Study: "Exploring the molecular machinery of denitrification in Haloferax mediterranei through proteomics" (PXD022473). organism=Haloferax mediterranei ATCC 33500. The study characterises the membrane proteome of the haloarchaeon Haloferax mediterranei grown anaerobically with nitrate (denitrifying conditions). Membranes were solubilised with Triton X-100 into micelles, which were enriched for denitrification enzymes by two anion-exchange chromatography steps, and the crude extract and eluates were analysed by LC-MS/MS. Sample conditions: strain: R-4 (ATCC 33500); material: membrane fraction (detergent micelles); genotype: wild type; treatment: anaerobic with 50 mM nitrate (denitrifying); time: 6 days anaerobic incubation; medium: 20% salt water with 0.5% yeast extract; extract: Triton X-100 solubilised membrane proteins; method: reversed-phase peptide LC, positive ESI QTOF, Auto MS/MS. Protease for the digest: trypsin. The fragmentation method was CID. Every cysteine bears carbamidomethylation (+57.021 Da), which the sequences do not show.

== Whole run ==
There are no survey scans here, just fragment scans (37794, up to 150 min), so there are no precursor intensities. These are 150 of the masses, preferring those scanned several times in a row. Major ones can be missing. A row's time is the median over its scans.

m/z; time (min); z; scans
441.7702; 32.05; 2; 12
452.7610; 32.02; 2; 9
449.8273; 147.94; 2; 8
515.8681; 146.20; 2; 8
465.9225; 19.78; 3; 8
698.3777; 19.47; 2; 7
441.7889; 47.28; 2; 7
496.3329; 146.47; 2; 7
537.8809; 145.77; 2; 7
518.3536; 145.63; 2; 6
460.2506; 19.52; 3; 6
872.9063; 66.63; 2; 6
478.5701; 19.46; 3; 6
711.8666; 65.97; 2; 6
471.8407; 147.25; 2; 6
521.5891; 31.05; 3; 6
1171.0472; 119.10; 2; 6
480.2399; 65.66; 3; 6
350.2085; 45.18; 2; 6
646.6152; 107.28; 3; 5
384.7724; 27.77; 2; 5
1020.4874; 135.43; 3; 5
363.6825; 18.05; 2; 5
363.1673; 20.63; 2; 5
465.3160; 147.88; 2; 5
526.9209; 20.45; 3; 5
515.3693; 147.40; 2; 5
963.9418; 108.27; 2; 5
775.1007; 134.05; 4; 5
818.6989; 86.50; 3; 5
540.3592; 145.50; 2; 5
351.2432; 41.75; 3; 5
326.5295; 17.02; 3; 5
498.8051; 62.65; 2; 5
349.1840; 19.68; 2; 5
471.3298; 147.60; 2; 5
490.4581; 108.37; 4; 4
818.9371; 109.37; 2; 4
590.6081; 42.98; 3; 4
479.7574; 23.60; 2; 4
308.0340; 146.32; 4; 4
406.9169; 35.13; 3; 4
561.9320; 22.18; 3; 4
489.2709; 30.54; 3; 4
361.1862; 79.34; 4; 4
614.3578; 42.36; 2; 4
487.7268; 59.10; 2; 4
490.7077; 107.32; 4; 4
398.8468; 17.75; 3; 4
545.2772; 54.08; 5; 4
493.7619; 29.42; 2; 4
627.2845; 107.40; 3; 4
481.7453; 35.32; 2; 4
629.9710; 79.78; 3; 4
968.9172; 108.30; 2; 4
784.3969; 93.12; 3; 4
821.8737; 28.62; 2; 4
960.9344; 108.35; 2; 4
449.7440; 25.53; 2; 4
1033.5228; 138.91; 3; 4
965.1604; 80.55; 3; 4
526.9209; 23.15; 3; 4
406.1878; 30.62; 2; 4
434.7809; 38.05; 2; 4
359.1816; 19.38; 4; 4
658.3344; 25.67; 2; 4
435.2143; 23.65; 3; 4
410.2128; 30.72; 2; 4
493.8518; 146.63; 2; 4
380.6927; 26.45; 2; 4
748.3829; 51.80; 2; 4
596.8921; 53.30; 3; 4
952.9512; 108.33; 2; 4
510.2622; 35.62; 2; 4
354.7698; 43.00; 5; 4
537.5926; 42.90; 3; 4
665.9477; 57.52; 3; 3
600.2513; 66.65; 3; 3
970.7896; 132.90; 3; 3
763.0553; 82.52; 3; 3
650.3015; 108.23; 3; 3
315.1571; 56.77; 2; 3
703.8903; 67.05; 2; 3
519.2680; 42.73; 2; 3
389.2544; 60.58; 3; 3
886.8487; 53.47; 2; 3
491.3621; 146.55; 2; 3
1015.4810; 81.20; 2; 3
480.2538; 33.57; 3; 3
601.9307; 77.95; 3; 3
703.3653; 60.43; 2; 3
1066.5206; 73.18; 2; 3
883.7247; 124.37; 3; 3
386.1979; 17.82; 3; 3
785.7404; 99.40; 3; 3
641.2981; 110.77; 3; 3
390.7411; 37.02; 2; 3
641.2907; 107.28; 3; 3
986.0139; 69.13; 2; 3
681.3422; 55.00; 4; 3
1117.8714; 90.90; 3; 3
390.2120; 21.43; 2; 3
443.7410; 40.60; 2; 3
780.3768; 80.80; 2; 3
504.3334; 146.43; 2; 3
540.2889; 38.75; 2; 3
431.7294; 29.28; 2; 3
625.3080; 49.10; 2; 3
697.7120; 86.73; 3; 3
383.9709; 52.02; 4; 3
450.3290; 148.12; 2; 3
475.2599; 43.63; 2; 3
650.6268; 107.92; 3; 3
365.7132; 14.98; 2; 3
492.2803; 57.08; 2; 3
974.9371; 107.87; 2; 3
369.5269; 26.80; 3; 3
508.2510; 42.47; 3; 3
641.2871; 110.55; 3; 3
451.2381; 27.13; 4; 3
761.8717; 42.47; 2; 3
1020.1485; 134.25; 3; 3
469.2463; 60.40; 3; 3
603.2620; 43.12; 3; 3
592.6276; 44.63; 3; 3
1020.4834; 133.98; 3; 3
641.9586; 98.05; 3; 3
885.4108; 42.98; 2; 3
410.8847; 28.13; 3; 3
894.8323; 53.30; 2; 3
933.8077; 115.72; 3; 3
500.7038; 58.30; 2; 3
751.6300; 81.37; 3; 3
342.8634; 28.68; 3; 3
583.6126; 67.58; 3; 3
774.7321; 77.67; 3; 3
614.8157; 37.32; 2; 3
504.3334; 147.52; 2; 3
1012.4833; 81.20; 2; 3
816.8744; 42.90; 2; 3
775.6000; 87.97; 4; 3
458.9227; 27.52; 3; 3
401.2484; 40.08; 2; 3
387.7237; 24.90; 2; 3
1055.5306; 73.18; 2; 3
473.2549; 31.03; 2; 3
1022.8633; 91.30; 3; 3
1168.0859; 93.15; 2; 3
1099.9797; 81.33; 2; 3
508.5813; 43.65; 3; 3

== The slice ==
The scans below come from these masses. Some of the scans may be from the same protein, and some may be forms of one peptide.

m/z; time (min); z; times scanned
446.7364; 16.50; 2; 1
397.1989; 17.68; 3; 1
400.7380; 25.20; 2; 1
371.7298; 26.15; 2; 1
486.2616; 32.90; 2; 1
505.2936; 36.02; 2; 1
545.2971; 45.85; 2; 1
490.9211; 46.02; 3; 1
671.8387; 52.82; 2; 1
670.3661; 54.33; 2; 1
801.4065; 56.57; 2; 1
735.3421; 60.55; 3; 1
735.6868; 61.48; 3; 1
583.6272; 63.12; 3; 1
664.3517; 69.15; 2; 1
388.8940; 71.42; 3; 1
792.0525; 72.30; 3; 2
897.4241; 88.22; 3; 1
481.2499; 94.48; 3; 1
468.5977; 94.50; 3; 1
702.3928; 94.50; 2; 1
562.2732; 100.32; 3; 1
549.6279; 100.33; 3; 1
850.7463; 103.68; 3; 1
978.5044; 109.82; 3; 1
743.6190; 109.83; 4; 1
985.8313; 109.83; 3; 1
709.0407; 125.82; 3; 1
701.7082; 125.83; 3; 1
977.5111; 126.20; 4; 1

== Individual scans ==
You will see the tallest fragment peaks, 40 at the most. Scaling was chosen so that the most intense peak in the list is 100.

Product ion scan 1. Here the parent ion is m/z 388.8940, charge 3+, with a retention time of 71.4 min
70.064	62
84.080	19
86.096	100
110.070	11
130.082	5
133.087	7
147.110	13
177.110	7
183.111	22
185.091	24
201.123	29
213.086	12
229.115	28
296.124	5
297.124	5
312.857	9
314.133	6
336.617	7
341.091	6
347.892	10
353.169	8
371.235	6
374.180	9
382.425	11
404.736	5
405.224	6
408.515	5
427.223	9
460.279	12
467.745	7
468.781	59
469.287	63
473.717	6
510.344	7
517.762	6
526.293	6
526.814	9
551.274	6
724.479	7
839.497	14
Best hit: LDPDTLLHLK (prob. 0.99)
Marked peaks: imm. P (70.064) | imm. K-NH3 (84.080) | imm. L/I (86.096) | imm. H (110.070) | y1+ (147.110) | int. DP-CO (185.091) | a2+ (201.123) | int. DP (213.086) | b2+ (229.115) | int. PDT-H2O (296.124) | y8+++ (312.857) | int. PDT (314.133) | y8++ (468.781) | y8++ M+1 (469.287) | y4+ (510.344) | y9++ (526.293) | y6+ (724.479) | y7+ (839.497)

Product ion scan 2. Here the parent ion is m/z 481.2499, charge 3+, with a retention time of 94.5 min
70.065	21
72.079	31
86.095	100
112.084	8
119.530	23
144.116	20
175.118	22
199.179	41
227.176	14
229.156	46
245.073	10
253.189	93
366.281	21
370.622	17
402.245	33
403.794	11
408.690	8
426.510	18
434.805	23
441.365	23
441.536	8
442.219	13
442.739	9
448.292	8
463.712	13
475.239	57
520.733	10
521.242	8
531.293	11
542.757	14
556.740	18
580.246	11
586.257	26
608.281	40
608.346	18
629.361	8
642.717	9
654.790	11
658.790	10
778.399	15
Best hit: no peptide assigned

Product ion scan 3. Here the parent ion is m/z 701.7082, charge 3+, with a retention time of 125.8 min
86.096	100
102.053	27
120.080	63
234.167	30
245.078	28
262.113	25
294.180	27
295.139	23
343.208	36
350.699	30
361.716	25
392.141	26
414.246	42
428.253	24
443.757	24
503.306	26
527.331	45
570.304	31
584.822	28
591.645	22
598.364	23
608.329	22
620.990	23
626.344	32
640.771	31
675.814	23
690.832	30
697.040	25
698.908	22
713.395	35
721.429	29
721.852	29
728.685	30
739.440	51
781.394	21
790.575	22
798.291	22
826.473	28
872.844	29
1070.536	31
Best hit: QVSPTIIFFDELDALAPAR (prob. 0.99)
Marked peaks: imm. L/I (86.096) | imm. E (102.053) | imm. F (120.080) | int. DE (245.078) | y3+ (343.208) | int. FDE (392.141) | y4+ (414.246) | y5+ (527.331) | y6+ (598.364) | b6-H2O+ (608.329) | b6+ (626.344) | y7+ (713.395) | b7-H2O+ (721.429) | b7+ (739.440) | y8+ (826.473) | y10+ (1070.536)

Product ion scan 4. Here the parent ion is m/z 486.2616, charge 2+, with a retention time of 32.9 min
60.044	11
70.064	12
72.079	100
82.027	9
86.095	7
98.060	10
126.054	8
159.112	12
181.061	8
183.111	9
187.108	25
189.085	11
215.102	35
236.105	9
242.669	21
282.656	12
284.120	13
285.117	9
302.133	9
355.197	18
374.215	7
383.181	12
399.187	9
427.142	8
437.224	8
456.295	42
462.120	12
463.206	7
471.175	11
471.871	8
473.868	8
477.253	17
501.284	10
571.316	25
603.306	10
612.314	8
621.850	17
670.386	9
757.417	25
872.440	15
Best hit: VDSVDPALR (prob. 0.99)
Marked peaks: imm. S (60.044) | imm. P (70.064) | imm. V (72.079) | imm. L/I (86.095) | a2+ (187.108) | b2+ (215.102) | b3-H2O+ (284.120) | b3+ (302.133) | int. SVDP (399.187) | y4+ (456.295) | prec-H2O++ (477.253) | y5+ (571.316) | y6+ (670.386) | y7+ (757.417) | y8+ (872.440)

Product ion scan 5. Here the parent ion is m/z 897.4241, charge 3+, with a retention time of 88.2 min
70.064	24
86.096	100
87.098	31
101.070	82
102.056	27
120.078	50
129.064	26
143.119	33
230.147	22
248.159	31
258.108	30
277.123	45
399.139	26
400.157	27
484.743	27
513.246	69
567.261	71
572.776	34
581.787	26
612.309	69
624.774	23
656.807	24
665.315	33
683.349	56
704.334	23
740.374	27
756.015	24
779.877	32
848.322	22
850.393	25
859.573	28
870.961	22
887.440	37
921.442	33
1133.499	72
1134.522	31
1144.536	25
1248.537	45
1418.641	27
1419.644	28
Best hit: FDHLVAGFEQQGLDPDAFEYYTK (prob. 0.99)
Marked peaks: imm. P (70.064) | imm. L/I (86.096) | imm. Q (101.070) | imm. E (102.056) | imm. F (120.078) | int. AG (129.064) | y2-H2O+ (230.147) | y2+ (248.159) | int. EQ (258.108) | b3+ (400.157) | b4+ (513.246) | y9++ (567.261) | b10++ (572.776) | b5+ (612.309) | y10++ (624.774) | b12-NH3++ (656.807) | b12++ (665.315) | b6+ (683.349) | b7+ (740.374) | y6+ (850.393) | b8+ (887.440) | y7+ (921.442) | y9+ (1133.499) | b10+ (1144.536) | y10+ (1248.537) | y12+ (1418.641) | y12+ M+1 (1419.644)

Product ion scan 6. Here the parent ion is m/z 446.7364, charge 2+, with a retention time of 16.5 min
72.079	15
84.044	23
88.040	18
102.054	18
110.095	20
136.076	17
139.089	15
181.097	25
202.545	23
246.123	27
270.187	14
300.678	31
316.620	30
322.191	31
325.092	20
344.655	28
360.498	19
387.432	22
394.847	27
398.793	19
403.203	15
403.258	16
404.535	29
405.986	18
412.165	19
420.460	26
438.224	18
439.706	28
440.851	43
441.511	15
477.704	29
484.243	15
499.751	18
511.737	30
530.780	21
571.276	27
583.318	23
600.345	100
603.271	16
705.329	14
Best hit: AVRDEFR (prob. 0.60); or something else (prob. 0.40)
Marked peaks: imm. V (72.079) | imm. E-H2O (84.044) | imm. D (88.040) | imm. E (102.054) | y2+ (322.191) | prec-NH3++ (438.224) | b5+ (571.276) | y5-NH3+ (705.329)

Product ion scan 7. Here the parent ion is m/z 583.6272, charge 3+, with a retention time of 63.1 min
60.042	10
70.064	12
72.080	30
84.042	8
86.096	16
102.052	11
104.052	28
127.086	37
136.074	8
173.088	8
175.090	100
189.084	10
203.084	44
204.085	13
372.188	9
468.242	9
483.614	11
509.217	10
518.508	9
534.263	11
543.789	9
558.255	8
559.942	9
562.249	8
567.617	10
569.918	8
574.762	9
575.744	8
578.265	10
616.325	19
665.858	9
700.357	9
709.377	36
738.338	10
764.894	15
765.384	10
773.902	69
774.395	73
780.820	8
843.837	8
Best hit: AMESVRPTITEDLMR (prob. 0.90)
Marked peaks: imm. P (70.064) | imm. V (72.080) | imm. L/I (86.096) | imm. M (104.052) | a2+ (175.090) | b2+ (203.084) | y4+ (534.263) | b10++ (543.789) | y10++ (616.325) | y11++ (665.858) | y12++ (709.377) | y13-H2O++ (764.894) | y13-NH3++ (765.384) | y13++ (773.902)

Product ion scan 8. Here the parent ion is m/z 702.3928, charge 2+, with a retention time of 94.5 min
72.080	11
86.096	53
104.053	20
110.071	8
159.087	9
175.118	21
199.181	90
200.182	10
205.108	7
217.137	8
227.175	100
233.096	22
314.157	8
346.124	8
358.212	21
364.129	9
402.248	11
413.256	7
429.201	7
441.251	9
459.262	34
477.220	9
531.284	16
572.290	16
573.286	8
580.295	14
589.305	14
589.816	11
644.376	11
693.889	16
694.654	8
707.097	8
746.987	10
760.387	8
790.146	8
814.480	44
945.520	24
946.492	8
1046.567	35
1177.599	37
Best hit: LIMTMLGLENIR (prob. 0.99)
Marked peaks: imm. L/I (86.096) | imm. M (104.053) | y1+ (175.118) | a2+ (199.181) | b2+ (227.175) | int. MT (233.096) | b3+ (358.212) | y3+ (402.248) | b4-H2O+ (441.251) | b4+ (459.262) | int. IMTM (477.220) | y4+ (531.284) | b5-H2O+ (572.290) | y10-H2O++ (580.295) | y10++ (589.305) | y5+ (644.376) | prec-NH3++ (693.889) | y7+ (814.480) | y8+ (945.520) | y9+ (1046.567) | y10+ (1177.599)

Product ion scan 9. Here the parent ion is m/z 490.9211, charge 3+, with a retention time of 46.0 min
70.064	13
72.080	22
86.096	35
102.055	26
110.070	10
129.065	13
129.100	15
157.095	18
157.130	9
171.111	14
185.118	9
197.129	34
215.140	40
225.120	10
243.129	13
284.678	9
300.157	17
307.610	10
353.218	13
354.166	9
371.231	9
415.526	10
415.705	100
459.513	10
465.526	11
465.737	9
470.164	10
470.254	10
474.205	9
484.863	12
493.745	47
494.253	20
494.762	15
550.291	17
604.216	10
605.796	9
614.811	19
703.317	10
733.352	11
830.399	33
Best hit: EIEIGVPDEEGRK (prob. 0.90)
Marked peaks: imm. P (70.064) | imm. V (72.080) | imm. L/I (86.096) | a1+ (102.055) | int. IG (171.111) | int. VP (197.129) | a2+ (215.140) | b2-H2O+ (225.120) | b2+ (243.129) | int. EIG (300.157) | b3-H2O+ (354.166) | y7++ (415.705) | y9++ (493.745) | y10++ (550.291) | y11-H2O++ (605.796) | y11++ (614.811) | y6+ (733.352) | y7+ (830.399)

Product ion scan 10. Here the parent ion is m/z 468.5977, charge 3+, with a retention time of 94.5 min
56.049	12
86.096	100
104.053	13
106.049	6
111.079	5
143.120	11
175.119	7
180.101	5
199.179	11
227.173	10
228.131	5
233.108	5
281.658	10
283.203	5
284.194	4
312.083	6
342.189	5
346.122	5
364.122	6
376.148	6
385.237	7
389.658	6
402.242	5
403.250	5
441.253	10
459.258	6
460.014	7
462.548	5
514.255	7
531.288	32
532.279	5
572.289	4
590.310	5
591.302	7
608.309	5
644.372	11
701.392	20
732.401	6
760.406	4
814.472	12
Same neutral mass as scan 8, at another charge and at about the same time. Shared peaks include that scan's b2+, b4+, y1+, y3+, y4+, y5+ and y7+.
Best hit: LIMTMLGLENIR (prob. 0.99)
Marked peaks: imm. L/I (86.096) | imm. M (104.053) | y1+ (175.119) | a2+ (199.179) | b2+ (227.173) | int. NI (228.131) | int. LGL (284.194) | y6-H2O++ (342.189) | y3+ (402.242) | b4-H2O+ (441.253) | b4+ (459.258) | y4-NH3+ (514.255) | y4+ (531.288) | b5-H2O+ (572.289) | b5+ (590.310) | y5+ (644.372) | y6+ (701.392) | b7+ (760.406) | y7+ (814.472)

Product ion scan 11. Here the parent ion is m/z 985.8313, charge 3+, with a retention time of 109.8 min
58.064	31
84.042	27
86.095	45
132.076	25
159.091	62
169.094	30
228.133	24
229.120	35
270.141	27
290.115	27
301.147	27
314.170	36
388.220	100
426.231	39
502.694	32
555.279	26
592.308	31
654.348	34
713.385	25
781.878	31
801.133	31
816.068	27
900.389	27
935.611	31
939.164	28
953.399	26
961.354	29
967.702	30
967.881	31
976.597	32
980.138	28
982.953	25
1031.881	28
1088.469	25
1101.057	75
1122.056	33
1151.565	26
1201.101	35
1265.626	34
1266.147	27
Best hit: APTGVEVTPESLDVIAEAEAQLPLDPSGK with a sodium ion in place of a proton (+21.982 Da) (unlocalised) (prob. 0.40); or something else (prob. 0.60)
Marked peaks: imm. L/I (86.095) | b2+ (169.094) | b3+ (270.141) | int. IAE (314.170) | y4+ (388.220) | b5+ (426.231) | b6+ (555.279) | b7+ (654.348) | y7+ (713.385) | prec-NH3+++ (980.138) | y21++ (1101.057) | y22++ (1151.565) | y23++ (1201.101) | y24++ (1265.626)

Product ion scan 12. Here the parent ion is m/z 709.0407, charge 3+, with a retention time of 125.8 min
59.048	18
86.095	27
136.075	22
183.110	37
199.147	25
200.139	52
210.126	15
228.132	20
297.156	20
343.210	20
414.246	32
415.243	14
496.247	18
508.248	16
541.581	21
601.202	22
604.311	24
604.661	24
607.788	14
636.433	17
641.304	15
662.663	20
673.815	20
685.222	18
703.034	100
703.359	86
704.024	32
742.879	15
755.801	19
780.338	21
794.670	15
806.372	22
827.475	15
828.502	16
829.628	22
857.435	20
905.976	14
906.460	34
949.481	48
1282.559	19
Best hit: QVSPTIIFFDELDALAPAR, carrying a sodium ion in place of a proton (+21.982 Da) at an undetermined site (prob. 0.30); or something else (prob. 0.70)
Marked peaks: imm. L/I (86.095) | a2+ (200.139) | b2-H2O+ (210.126) | b2+ (228.132) | b3-H2O+ (297.156) | y3+ (343.210) | y4+ (414.246) | b5-NH3+ (496.247) | y16+++ (604.311) | prec-H2O+++ (703.034) | prec-NH3+++ (703.359) | y15++ (857.435) | y16++ (905.976) | y17++ (949.481)

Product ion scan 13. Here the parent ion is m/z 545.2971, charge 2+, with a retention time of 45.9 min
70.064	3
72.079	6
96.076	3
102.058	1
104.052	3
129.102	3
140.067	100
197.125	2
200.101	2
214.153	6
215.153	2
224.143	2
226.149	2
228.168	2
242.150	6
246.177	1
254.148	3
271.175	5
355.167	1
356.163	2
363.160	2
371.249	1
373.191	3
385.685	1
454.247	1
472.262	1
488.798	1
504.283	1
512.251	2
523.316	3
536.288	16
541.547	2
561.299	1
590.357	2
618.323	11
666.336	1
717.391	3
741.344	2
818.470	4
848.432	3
Best hit: QLMVGSGLER (prob. 0.90)
Marked peaks: imm. V (72.079) | imm. M (104.052) | a2+ (214.153) | b2-H2O+ (224.143) | b2+ (242.150) | b3-NH3+ (356.163) | b3+ (373.191) | b4-H2O+ (454.247) | b4+ (472.262) | b5-NH3+ (512.251) | prec-H2O++ (536.288) | y5+ (561.299) | y6+ (618.323) | y7+ (717.391) | y8+ (848.432)

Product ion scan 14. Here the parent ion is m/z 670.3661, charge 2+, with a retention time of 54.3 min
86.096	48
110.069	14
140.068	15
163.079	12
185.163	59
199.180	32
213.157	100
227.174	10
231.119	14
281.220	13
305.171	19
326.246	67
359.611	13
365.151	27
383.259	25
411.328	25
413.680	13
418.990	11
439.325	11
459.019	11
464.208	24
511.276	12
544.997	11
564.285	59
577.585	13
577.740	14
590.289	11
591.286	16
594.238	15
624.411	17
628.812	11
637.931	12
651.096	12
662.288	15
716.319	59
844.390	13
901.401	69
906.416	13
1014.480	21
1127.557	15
Best hit: LVLIGQPEEEGR (prob. 0.90)
Marked peaks: imm. L/I (86.096) | a2+ (185.163) | int. LI-CO (199.180) | b2+ (213.157) | int. LI (227.174) | b3+ (326.246) | a4+ (411.328) | y7-H2O++ (413.680) | b4+ (439.325) | y10++ (564.285) | b6+ (624.411) | y6+ (716.319) | y7+ (844.390) | y8+ (901.401) | y9+ (1014.480) | y10+ (1127.557)

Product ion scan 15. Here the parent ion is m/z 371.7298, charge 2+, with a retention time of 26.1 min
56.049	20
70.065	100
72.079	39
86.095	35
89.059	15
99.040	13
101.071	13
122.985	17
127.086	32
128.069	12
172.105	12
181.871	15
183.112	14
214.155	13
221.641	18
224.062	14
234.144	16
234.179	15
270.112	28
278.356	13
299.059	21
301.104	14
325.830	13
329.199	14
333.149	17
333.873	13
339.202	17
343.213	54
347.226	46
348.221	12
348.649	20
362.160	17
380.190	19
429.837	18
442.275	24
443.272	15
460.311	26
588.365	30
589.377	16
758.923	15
Best hit: GPQLLSK (prob. 0.99)
Marked peaks: imm. P (70.065) | imm. L/I (86.095) | imm. Q (101.071) | a2+ (127.086) | y2+ (234.144) | int. PQL (339.202) | y6++ (343.213) | y3+ (347.226) | y4+ (460.311) | y5+ (588.365)

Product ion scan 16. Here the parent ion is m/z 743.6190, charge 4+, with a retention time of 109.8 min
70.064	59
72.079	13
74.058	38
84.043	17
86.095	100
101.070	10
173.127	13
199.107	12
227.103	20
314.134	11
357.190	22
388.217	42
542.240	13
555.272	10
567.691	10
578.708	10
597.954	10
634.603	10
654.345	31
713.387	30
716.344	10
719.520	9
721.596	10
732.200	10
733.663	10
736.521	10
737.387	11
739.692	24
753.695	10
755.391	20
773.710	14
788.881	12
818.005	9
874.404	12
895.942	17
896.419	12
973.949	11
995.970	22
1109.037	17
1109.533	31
Best hit: APTGVEVTPESLDVIAEAEAQLPLDPSGK and a calcium ion in place of two protons (+37.947 Da), position not fixed by the fragments (prob. 0.40); or something else (prob. 0.60)
Marked peaks: imm. P (70.064) | imm. V (72.079) | imm. T (74.058) | imm. L/I (86.095) | imm. Q (101.070) | int. PT (199.107) | int. PE (227.103) | int. PES (314.134) | y7++ (357.190) | y4+ (388.217) | b6+ (555.272) | b7+ (654.345) | y7+ (713.387) | b8-H2O+ (737.387) | b8+ (755.391) | y15++ (788.881) | y17++ (895.942) | y19++ (995.970) | y21++ (1109.037) | y21++ M+1 (1109.533)

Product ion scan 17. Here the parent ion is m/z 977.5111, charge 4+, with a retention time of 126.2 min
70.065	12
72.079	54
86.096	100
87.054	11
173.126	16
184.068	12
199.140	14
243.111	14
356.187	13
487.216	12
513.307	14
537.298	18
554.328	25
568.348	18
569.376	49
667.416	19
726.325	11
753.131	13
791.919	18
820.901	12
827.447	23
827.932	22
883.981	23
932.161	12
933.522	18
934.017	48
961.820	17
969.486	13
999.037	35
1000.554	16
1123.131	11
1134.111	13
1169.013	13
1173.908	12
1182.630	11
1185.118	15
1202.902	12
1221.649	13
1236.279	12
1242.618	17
Best hit: VVNQLLTELDGLEDTGNVMVIAATNRPDMIDPALIR (prob. 0.90)
Marked peaks: imm. P (70.065) | imm. V (72.079) | imm. L/I (86.096) | imm. N (87.054) | b2+ (199.140) | b5-NH3+ (537.298) | b5+ (554.328) | y5+ (569.376) | b6+ (667.416) | y14++ (791.919) | y15++ (827.447) | y16++ (883.981) | y17++ (933.522) | y18++ (999.037) | y21++ (1134.111) | b11+ (1182.630)

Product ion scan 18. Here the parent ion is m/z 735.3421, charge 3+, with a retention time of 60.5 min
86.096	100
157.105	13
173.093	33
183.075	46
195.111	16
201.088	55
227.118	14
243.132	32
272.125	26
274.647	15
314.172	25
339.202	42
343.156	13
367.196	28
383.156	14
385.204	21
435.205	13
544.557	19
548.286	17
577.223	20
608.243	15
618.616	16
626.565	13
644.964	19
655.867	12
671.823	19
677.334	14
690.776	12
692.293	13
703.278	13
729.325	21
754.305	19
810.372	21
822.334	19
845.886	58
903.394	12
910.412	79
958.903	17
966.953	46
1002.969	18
Best hit: EAAIEALRENDDAEEIEMR (prob. 0.90)
Marked peaks: imm. L/I (86.096) | a2+ (173.093) | b2-H2O+ (183.075) | b2+ (201.088) | b3+ (272.125) | y4++ (274.647) | int. AIE (314.172) | b4-H2O+ (367.196) | b4+ (385.204) | y3+ (435.205) | y4+ (548.286) | y5+ (677.334) | y13++ (810.372) | y14++ (845.886) | y15++ (910.412) | y16++ (966.953)

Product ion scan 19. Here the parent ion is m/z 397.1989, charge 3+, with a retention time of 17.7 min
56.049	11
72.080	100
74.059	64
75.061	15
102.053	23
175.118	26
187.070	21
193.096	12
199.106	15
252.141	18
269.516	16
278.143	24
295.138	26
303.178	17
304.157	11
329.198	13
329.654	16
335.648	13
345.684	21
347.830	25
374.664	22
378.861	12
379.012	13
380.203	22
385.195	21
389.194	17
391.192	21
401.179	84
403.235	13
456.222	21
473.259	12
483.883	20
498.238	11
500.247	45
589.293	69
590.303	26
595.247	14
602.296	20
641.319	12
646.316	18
Best hit: REDVTGEVER (prob. 0.99)
Marked peaks: imm. V (72.080) | imm. T (74.059) | y1+ (175.118) | y2+ (304.157) | prec-H2O+++ (391.192) | b3+ (401.179) | y3+ (403.235) | b4+ (500.247) | y5+ (589.293)

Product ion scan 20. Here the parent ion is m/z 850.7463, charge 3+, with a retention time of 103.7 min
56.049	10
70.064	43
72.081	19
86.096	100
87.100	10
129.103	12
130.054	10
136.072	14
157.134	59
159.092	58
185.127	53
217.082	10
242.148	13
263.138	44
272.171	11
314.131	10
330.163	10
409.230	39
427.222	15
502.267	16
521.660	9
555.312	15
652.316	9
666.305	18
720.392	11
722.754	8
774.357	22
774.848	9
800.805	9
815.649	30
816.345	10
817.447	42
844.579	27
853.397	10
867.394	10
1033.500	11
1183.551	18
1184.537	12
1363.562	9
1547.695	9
Best hit: ALGEDVGEHYFITDWPSEIKPF (prob. 0.90)
Marked peaks: imm. P (70.064) | imm. V (72.081) | imm. L/I (86.096) | imm. L/I M+1 (87.100) | a2+ (157.134) | imm. W (159.092) | b2+ (185.127) | int. TD (217.082) | b3+ (242.148) | y2+ (263.138) | int. ITD (330.163) | y7++ (409.230) | y8++ (502.267) | int. PSEIK (555.312) | b12++ (666.305) | y6+ (720.392) | b14++ (774.357) | y7+ (817.447) | b15++ (867.394) | y20++ (1183.551) | b21-NH3++ (1184.537) | b14+ (1547.695)

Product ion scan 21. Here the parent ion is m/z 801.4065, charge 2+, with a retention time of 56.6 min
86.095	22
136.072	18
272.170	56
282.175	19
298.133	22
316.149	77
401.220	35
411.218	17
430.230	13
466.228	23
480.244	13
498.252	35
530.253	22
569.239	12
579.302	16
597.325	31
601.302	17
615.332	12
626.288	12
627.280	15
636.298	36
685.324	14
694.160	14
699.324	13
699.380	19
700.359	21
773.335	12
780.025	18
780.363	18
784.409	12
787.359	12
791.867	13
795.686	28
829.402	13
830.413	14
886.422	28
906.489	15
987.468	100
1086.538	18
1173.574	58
Best hit: ESVISVTGEVAEEPR (prob. 0.99)
Marked peaks: imm. L/I (86.095) | y2+ (272.170) | b3+ (316.149) | b4-H2O+ (411.218) | b5-H2O+ (498.252) | y4+ (530.253) | b6-H2O+ (597.325) | b6+ (615.332) | y6+ (700.359) | y7+ (829.402) | y7+ M+1 (830.413) | y8+ (886.422) | y9+ (987.468) | y10+ (1086.538) | y11+ (1173.574)

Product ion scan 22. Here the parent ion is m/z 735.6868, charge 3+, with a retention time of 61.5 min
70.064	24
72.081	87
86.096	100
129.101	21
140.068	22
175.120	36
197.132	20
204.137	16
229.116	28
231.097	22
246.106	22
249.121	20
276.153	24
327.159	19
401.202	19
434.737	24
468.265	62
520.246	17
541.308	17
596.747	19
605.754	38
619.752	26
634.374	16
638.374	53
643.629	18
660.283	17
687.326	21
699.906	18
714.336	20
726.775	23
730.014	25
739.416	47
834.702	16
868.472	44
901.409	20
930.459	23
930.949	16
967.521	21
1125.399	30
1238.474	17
Best hit: FEKDEMDDDLVETGLGVHR (prob. 0.90)
Marked peaks: imm. V (72.081) | imm. L/I (86.096) | y1+ (175.120) | int. DL (229.116) | int. ET (231.097) | a2+ (249.121) | int. ETGL (401.202) | y8++ (434.737) | y4+ (468.265) | b4+ (520.246) | b10++ (619.752) | y6+ (638.374) | b11-H2O++ (660.283) | prec-NH3+++ (730.014) | y7+ (739.416) | y8+ (868.472) | y9+ (967.521) | b9+ (1125.399) | b10+ (1238.474)

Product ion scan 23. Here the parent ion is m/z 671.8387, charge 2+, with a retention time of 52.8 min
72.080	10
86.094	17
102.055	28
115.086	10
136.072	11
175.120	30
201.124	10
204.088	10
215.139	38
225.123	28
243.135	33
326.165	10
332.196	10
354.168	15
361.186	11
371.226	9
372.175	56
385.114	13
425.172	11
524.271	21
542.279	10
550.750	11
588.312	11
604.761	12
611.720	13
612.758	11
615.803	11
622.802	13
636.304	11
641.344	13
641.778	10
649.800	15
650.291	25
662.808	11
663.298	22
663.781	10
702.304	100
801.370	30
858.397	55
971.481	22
Best hit: EIEIGVPDEEGR (prob. 0.90)
Marked peaks: imm. V (72.080) | imm. L/I (86.094) | a1+ (102.055) | y1+ (175.120) | a2+ (215.139) | b2-H2O+ (225.123) | b2+ (243.135) | b3-H2O+ (354.168) | y3+ (361.186) | b3+ (372.175) | b5-H2O+ (524.271) | b5+ (542.279) | b6+ (641.344) | y6+ (702.304) | y7+ (801.370) | y8+ (858.397) | y9+ (971.481)

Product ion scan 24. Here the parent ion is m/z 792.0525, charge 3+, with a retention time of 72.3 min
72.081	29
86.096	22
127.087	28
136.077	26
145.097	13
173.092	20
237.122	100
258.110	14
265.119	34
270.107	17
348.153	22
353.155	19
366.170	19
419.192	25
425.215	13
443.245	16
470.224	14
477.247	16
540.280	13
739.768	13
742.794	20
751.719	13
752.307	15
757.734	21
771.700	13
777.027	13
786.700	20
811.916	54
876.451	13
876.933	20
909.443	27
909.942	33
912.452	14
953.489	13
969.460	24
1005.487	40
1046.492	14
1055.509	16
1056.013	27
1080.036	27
Best hit: TYTADAEPGDTVTVAGWVHEVR (prob. 0.90)
Marked peaks: imm. V (72.081) | imm. Y (136.077) | int. TA-CO (145.097) | int. TA (173.092) | a2+ (237.122) | b2+ (265.119) | int. PGD (270.107) | b3-H2O+ (348.153) | b3+ (366.170) | b4-H2O+ (419.192) | int. PGDTV (470.224) | y8++ (477.247) | y4+ (540.280) | b7+ (752.307) | y15++ (811.916) | y16++ (876.451) | y8+ (953.489) | y18++ (969.460) | y20-H2O++ (1046.492) | y20++ (1055.509) | y20++ M+1 (1056.013)

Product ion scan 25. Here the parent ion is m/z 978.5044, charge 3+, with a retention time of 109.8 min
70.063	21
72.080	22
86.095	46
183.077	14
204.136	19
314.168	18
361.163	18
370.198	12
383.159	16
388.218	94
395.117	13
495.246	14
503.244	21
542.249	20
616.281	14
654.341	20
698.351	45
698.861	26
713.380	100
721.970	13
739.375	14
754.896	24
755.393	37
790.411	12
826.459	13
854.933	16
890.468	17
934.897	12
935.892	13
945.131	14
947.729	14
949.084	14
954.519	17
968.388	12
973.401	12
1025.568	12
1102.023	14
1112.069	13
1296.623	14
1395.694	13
Best hit: APTGVEVTPESLDVIAEAEAQLPLDPSGK (prob. 0.90)
Marked peaks: imm. P (70.063) | imm. V (72.080) | imm. L/I (86.095) | y2+ (204.136) | int. IAE (314.168) | y4+ (388.218) | y5+ (503.244) | b7+ (654.341) | y7+ (713.380) | b8+ (755.393) | y8+ (826.459) | y9+ (954.519) | y10+ (1025.568) | b13+ (1296.623) | b14+ (1395.694)

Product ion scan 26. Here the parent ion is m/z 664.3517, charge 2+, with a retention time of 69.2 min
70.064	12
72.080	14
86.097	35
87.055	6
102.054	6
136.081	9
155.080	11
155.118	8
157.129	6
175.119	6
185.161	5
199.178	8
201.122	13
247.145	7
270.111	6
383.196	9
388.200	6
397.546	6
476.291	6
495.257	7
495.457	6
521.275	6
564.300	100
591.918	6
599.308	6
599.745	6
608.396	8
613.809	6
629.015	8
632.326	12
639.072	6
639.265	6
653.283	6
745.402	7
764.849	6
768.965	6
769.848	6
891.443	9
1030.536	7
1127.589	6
Best hit: LSPGDIIEIEGGK (prob. 0.90)
Marked peaks: imm. P (70.064) | imm. L/I (86.097) | imm. E (102.054) | int. PG (155.080) | b2+ (201.122) | y11++ (564.300) | y12-NH3++ (599.308) | y6+ (632.326) | y7+ (745.402) | y10+ (1030.536) | y11+ (1127.589)

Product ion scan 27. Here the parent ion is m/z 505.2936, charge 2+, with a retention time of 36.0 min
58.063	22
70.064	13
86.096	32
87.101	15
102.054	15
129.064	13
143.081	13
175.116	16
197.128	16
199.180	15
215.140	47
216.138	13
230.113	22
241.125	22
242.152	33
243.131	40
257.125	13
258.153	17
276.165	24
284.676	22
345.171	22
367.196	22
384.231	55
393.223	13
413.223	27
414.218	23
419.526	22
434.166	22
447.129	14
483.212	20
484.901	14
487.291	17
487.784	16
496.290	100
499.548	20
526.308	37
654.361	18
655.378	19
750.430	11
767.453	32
Best hit: EILQIHTR (prob. 0.99)
Marked peaks: imm. L/I (86.096) | a1+ (102.054) | y1+ (175.116) | a2+ (215.140) | b2+ (243.131) | y2-H2O+ (258.153) | y2+ (276.165) | y6++ (384.231) | y3+ (413.223) | prec-H2O++ (496.290) | y4+ (526.308) | y5+ (654.361) | y6-NH3+ (750.430) | y6+ (767.453)

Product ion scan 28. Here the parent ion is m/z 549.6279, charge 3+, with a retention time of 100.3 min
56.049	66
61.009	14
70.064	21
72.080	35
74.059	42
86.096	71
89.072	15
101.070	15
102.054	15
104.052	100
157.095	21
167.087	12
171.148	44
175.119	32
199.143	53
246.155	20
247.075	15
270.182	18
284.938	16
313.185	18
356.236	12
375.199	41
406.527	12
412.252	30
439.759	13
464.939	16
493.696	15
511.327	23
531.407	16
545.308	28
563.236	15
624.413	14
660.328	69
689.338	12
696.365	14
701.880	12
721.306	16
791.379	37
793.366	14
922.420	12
Best hit: VVAQLLTMMDGLEAR (prob. 0.99)
Marked peaks: imm. V (72.080) | imm. T (74.059) | imm. L/I (86.096) | imm. Q (101.070) | imm. E (102.054) | imm. M (104.052) | a2+ (171.148) | y1+ (175.119) | b2+ (199.143) | y2+ (246.155) | int. MD (247.075) | b3+ (270.182) | int. AQL (313.185) | y3+ (375.199) | b5+ (511.327) | y5+ (545.308) | b6+ (624.413) | y6+ (660.328) | y12++ (689.338) | y7+ (791.379) | y8+ (922.420)

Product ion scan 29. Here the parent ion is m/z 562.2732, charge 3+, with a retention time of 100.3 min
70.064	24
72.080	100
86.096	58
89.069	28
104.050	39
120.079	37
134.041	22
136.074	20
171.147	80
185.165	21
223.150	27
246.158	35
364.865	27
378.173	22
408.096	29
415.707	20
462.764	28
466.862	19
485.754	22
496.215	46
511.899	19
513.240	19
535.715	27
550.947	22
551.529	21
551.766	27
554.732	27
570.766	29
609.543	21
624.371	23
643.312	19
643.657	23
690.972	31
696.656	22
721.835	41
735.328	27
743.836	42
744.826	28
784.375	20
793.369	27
Best hit: none found

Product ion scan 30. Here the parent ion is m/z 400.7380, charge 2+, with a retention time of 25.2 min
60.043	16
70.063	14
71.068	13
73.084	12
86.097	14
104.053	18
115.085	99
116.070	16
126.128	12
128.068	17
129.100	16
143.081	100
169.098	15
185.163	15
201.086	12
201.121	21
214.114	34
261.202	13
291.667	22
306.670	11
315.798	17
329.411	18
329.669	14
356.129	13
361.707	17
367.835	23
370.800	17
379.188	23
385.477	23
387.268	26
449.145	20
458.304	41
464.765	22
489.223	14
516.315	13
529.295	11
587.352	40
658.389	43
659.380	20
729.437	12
Best hit: AAAEALVR (prob. 0.99)
Marked peaks: imm. L/I (86.097) | a2+ (115.085) | b2+ (143.081) | int. AE (201.086) | y3+ (387.268) | y4+ (458.304) | y5+ (587.352) | y6+ (658.389) | y7+ (729.437)

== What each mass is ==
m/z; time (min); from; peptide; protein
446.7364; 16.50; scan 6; AVRDEFR (uncertain); aspS, if the peptide is right
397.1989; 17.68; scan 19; REDVTGEVER; aaa
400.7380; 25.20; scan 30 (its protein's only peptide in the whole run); AAAEALVR; sdr (rests on one peptide)
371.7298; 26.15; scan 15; GPQLLSK; aaa
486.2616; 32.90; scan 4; VDSVDPALR; aaa
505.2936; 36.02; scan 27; EILQIHTR; aaa
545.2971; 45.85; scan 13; QLMVGSGLER; aspS
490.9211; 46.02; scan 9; EIEIGVPDEEGRK; aaa
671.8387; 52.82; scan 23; EIEIGVPDEEGR; aaa
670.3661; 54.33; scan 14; LVLIGQPEEEGR; aaa
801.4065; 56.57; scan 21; ESVISVTGEVAEEPR; aspS
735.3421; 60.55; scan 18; EAAIEALRENDDAEEIEMR; aaa
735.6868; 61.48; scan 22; FEKDEMDDDLVETGLGVHR; aspS
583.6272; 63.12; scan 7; AMESVRPTITEDLMR; aaa
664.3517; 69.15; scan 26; LSPGDIIEIEGGK; aaa
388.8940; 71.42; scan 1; LDPDTLLHLK; aaa
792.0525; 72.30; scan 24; TYTADAEPGDTVTVAGWVHEVR; aspS
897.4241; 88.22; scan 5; FDHLVAGFEQQGLDPDAFEYYTK; aspS
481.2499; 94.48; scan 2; unknown; -
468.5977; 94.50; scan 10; LIMTMLGLENIR; aspS
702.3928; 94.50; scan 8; LIMTMLGLENIR; aspS
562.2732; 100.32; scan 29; unknown; -
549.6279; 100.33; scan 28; VVAQLLTMMDGLEAR; aaa
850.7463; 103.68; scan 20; ALGEDVGEHYFITDWPSEIKPF; aspS
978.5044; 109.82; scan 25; APTGVEVTPESLDVIAEAEAQLPLDPSGK; aspS
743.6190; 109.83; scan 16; APTGVEVTPESLDVIAEAEAQLPLDPSGK plus a calcium ion in place of two protons (+37.947 Da), site not determined (only a guess); aspS, if the peptide is right
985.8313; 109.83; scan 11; APTGVEVTPESLDVIAEAEAQLPLDPSGK with a sodium ion in place of a proton (+21.982 Da); the site is not settled (only a guess); aspS, if the peptide is right
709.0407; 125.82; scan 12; QVSPTIIFFDELDALAPAR with a sodium ion in place of a proton (+21.982 Da) (unlocalised) (only a guess); aaa, if the peptide is right
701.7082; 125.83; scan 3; QVSPTIIFFDELDALAPAR; aaa
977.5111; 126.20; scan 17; VVNQLLTELDGLEDTGNVMVIAATNRPDMIDPALIR; aaa

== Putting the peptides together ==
- Scans 1, 3, 4, 7, 9, 14, 15, 17, 18, 19, 23, 26, 27 and 28: 14 peptides of AAA family ATPase (aaa, I3R764). These scans cover residues 23-45, 298-307, 309-323, 335-343, 351-371, 529-535, 553-571, 583-618, 625-636, 676-694 and 699-713 of its 742 residues. Scan 12 may belong here too.
- Scans 5, 8, 10, 13, 20, 21, 22, 24 and 25: 8 peptides of Aspartate--tRNA(Asp/Asn) ligase (aspS, I3R2A4). These scans cover residues 5-26, 47-109, 193-202, 313-334, 368-390 and 409-420 of its 434 residues. Scans 6, 11 and 16 may belong here too.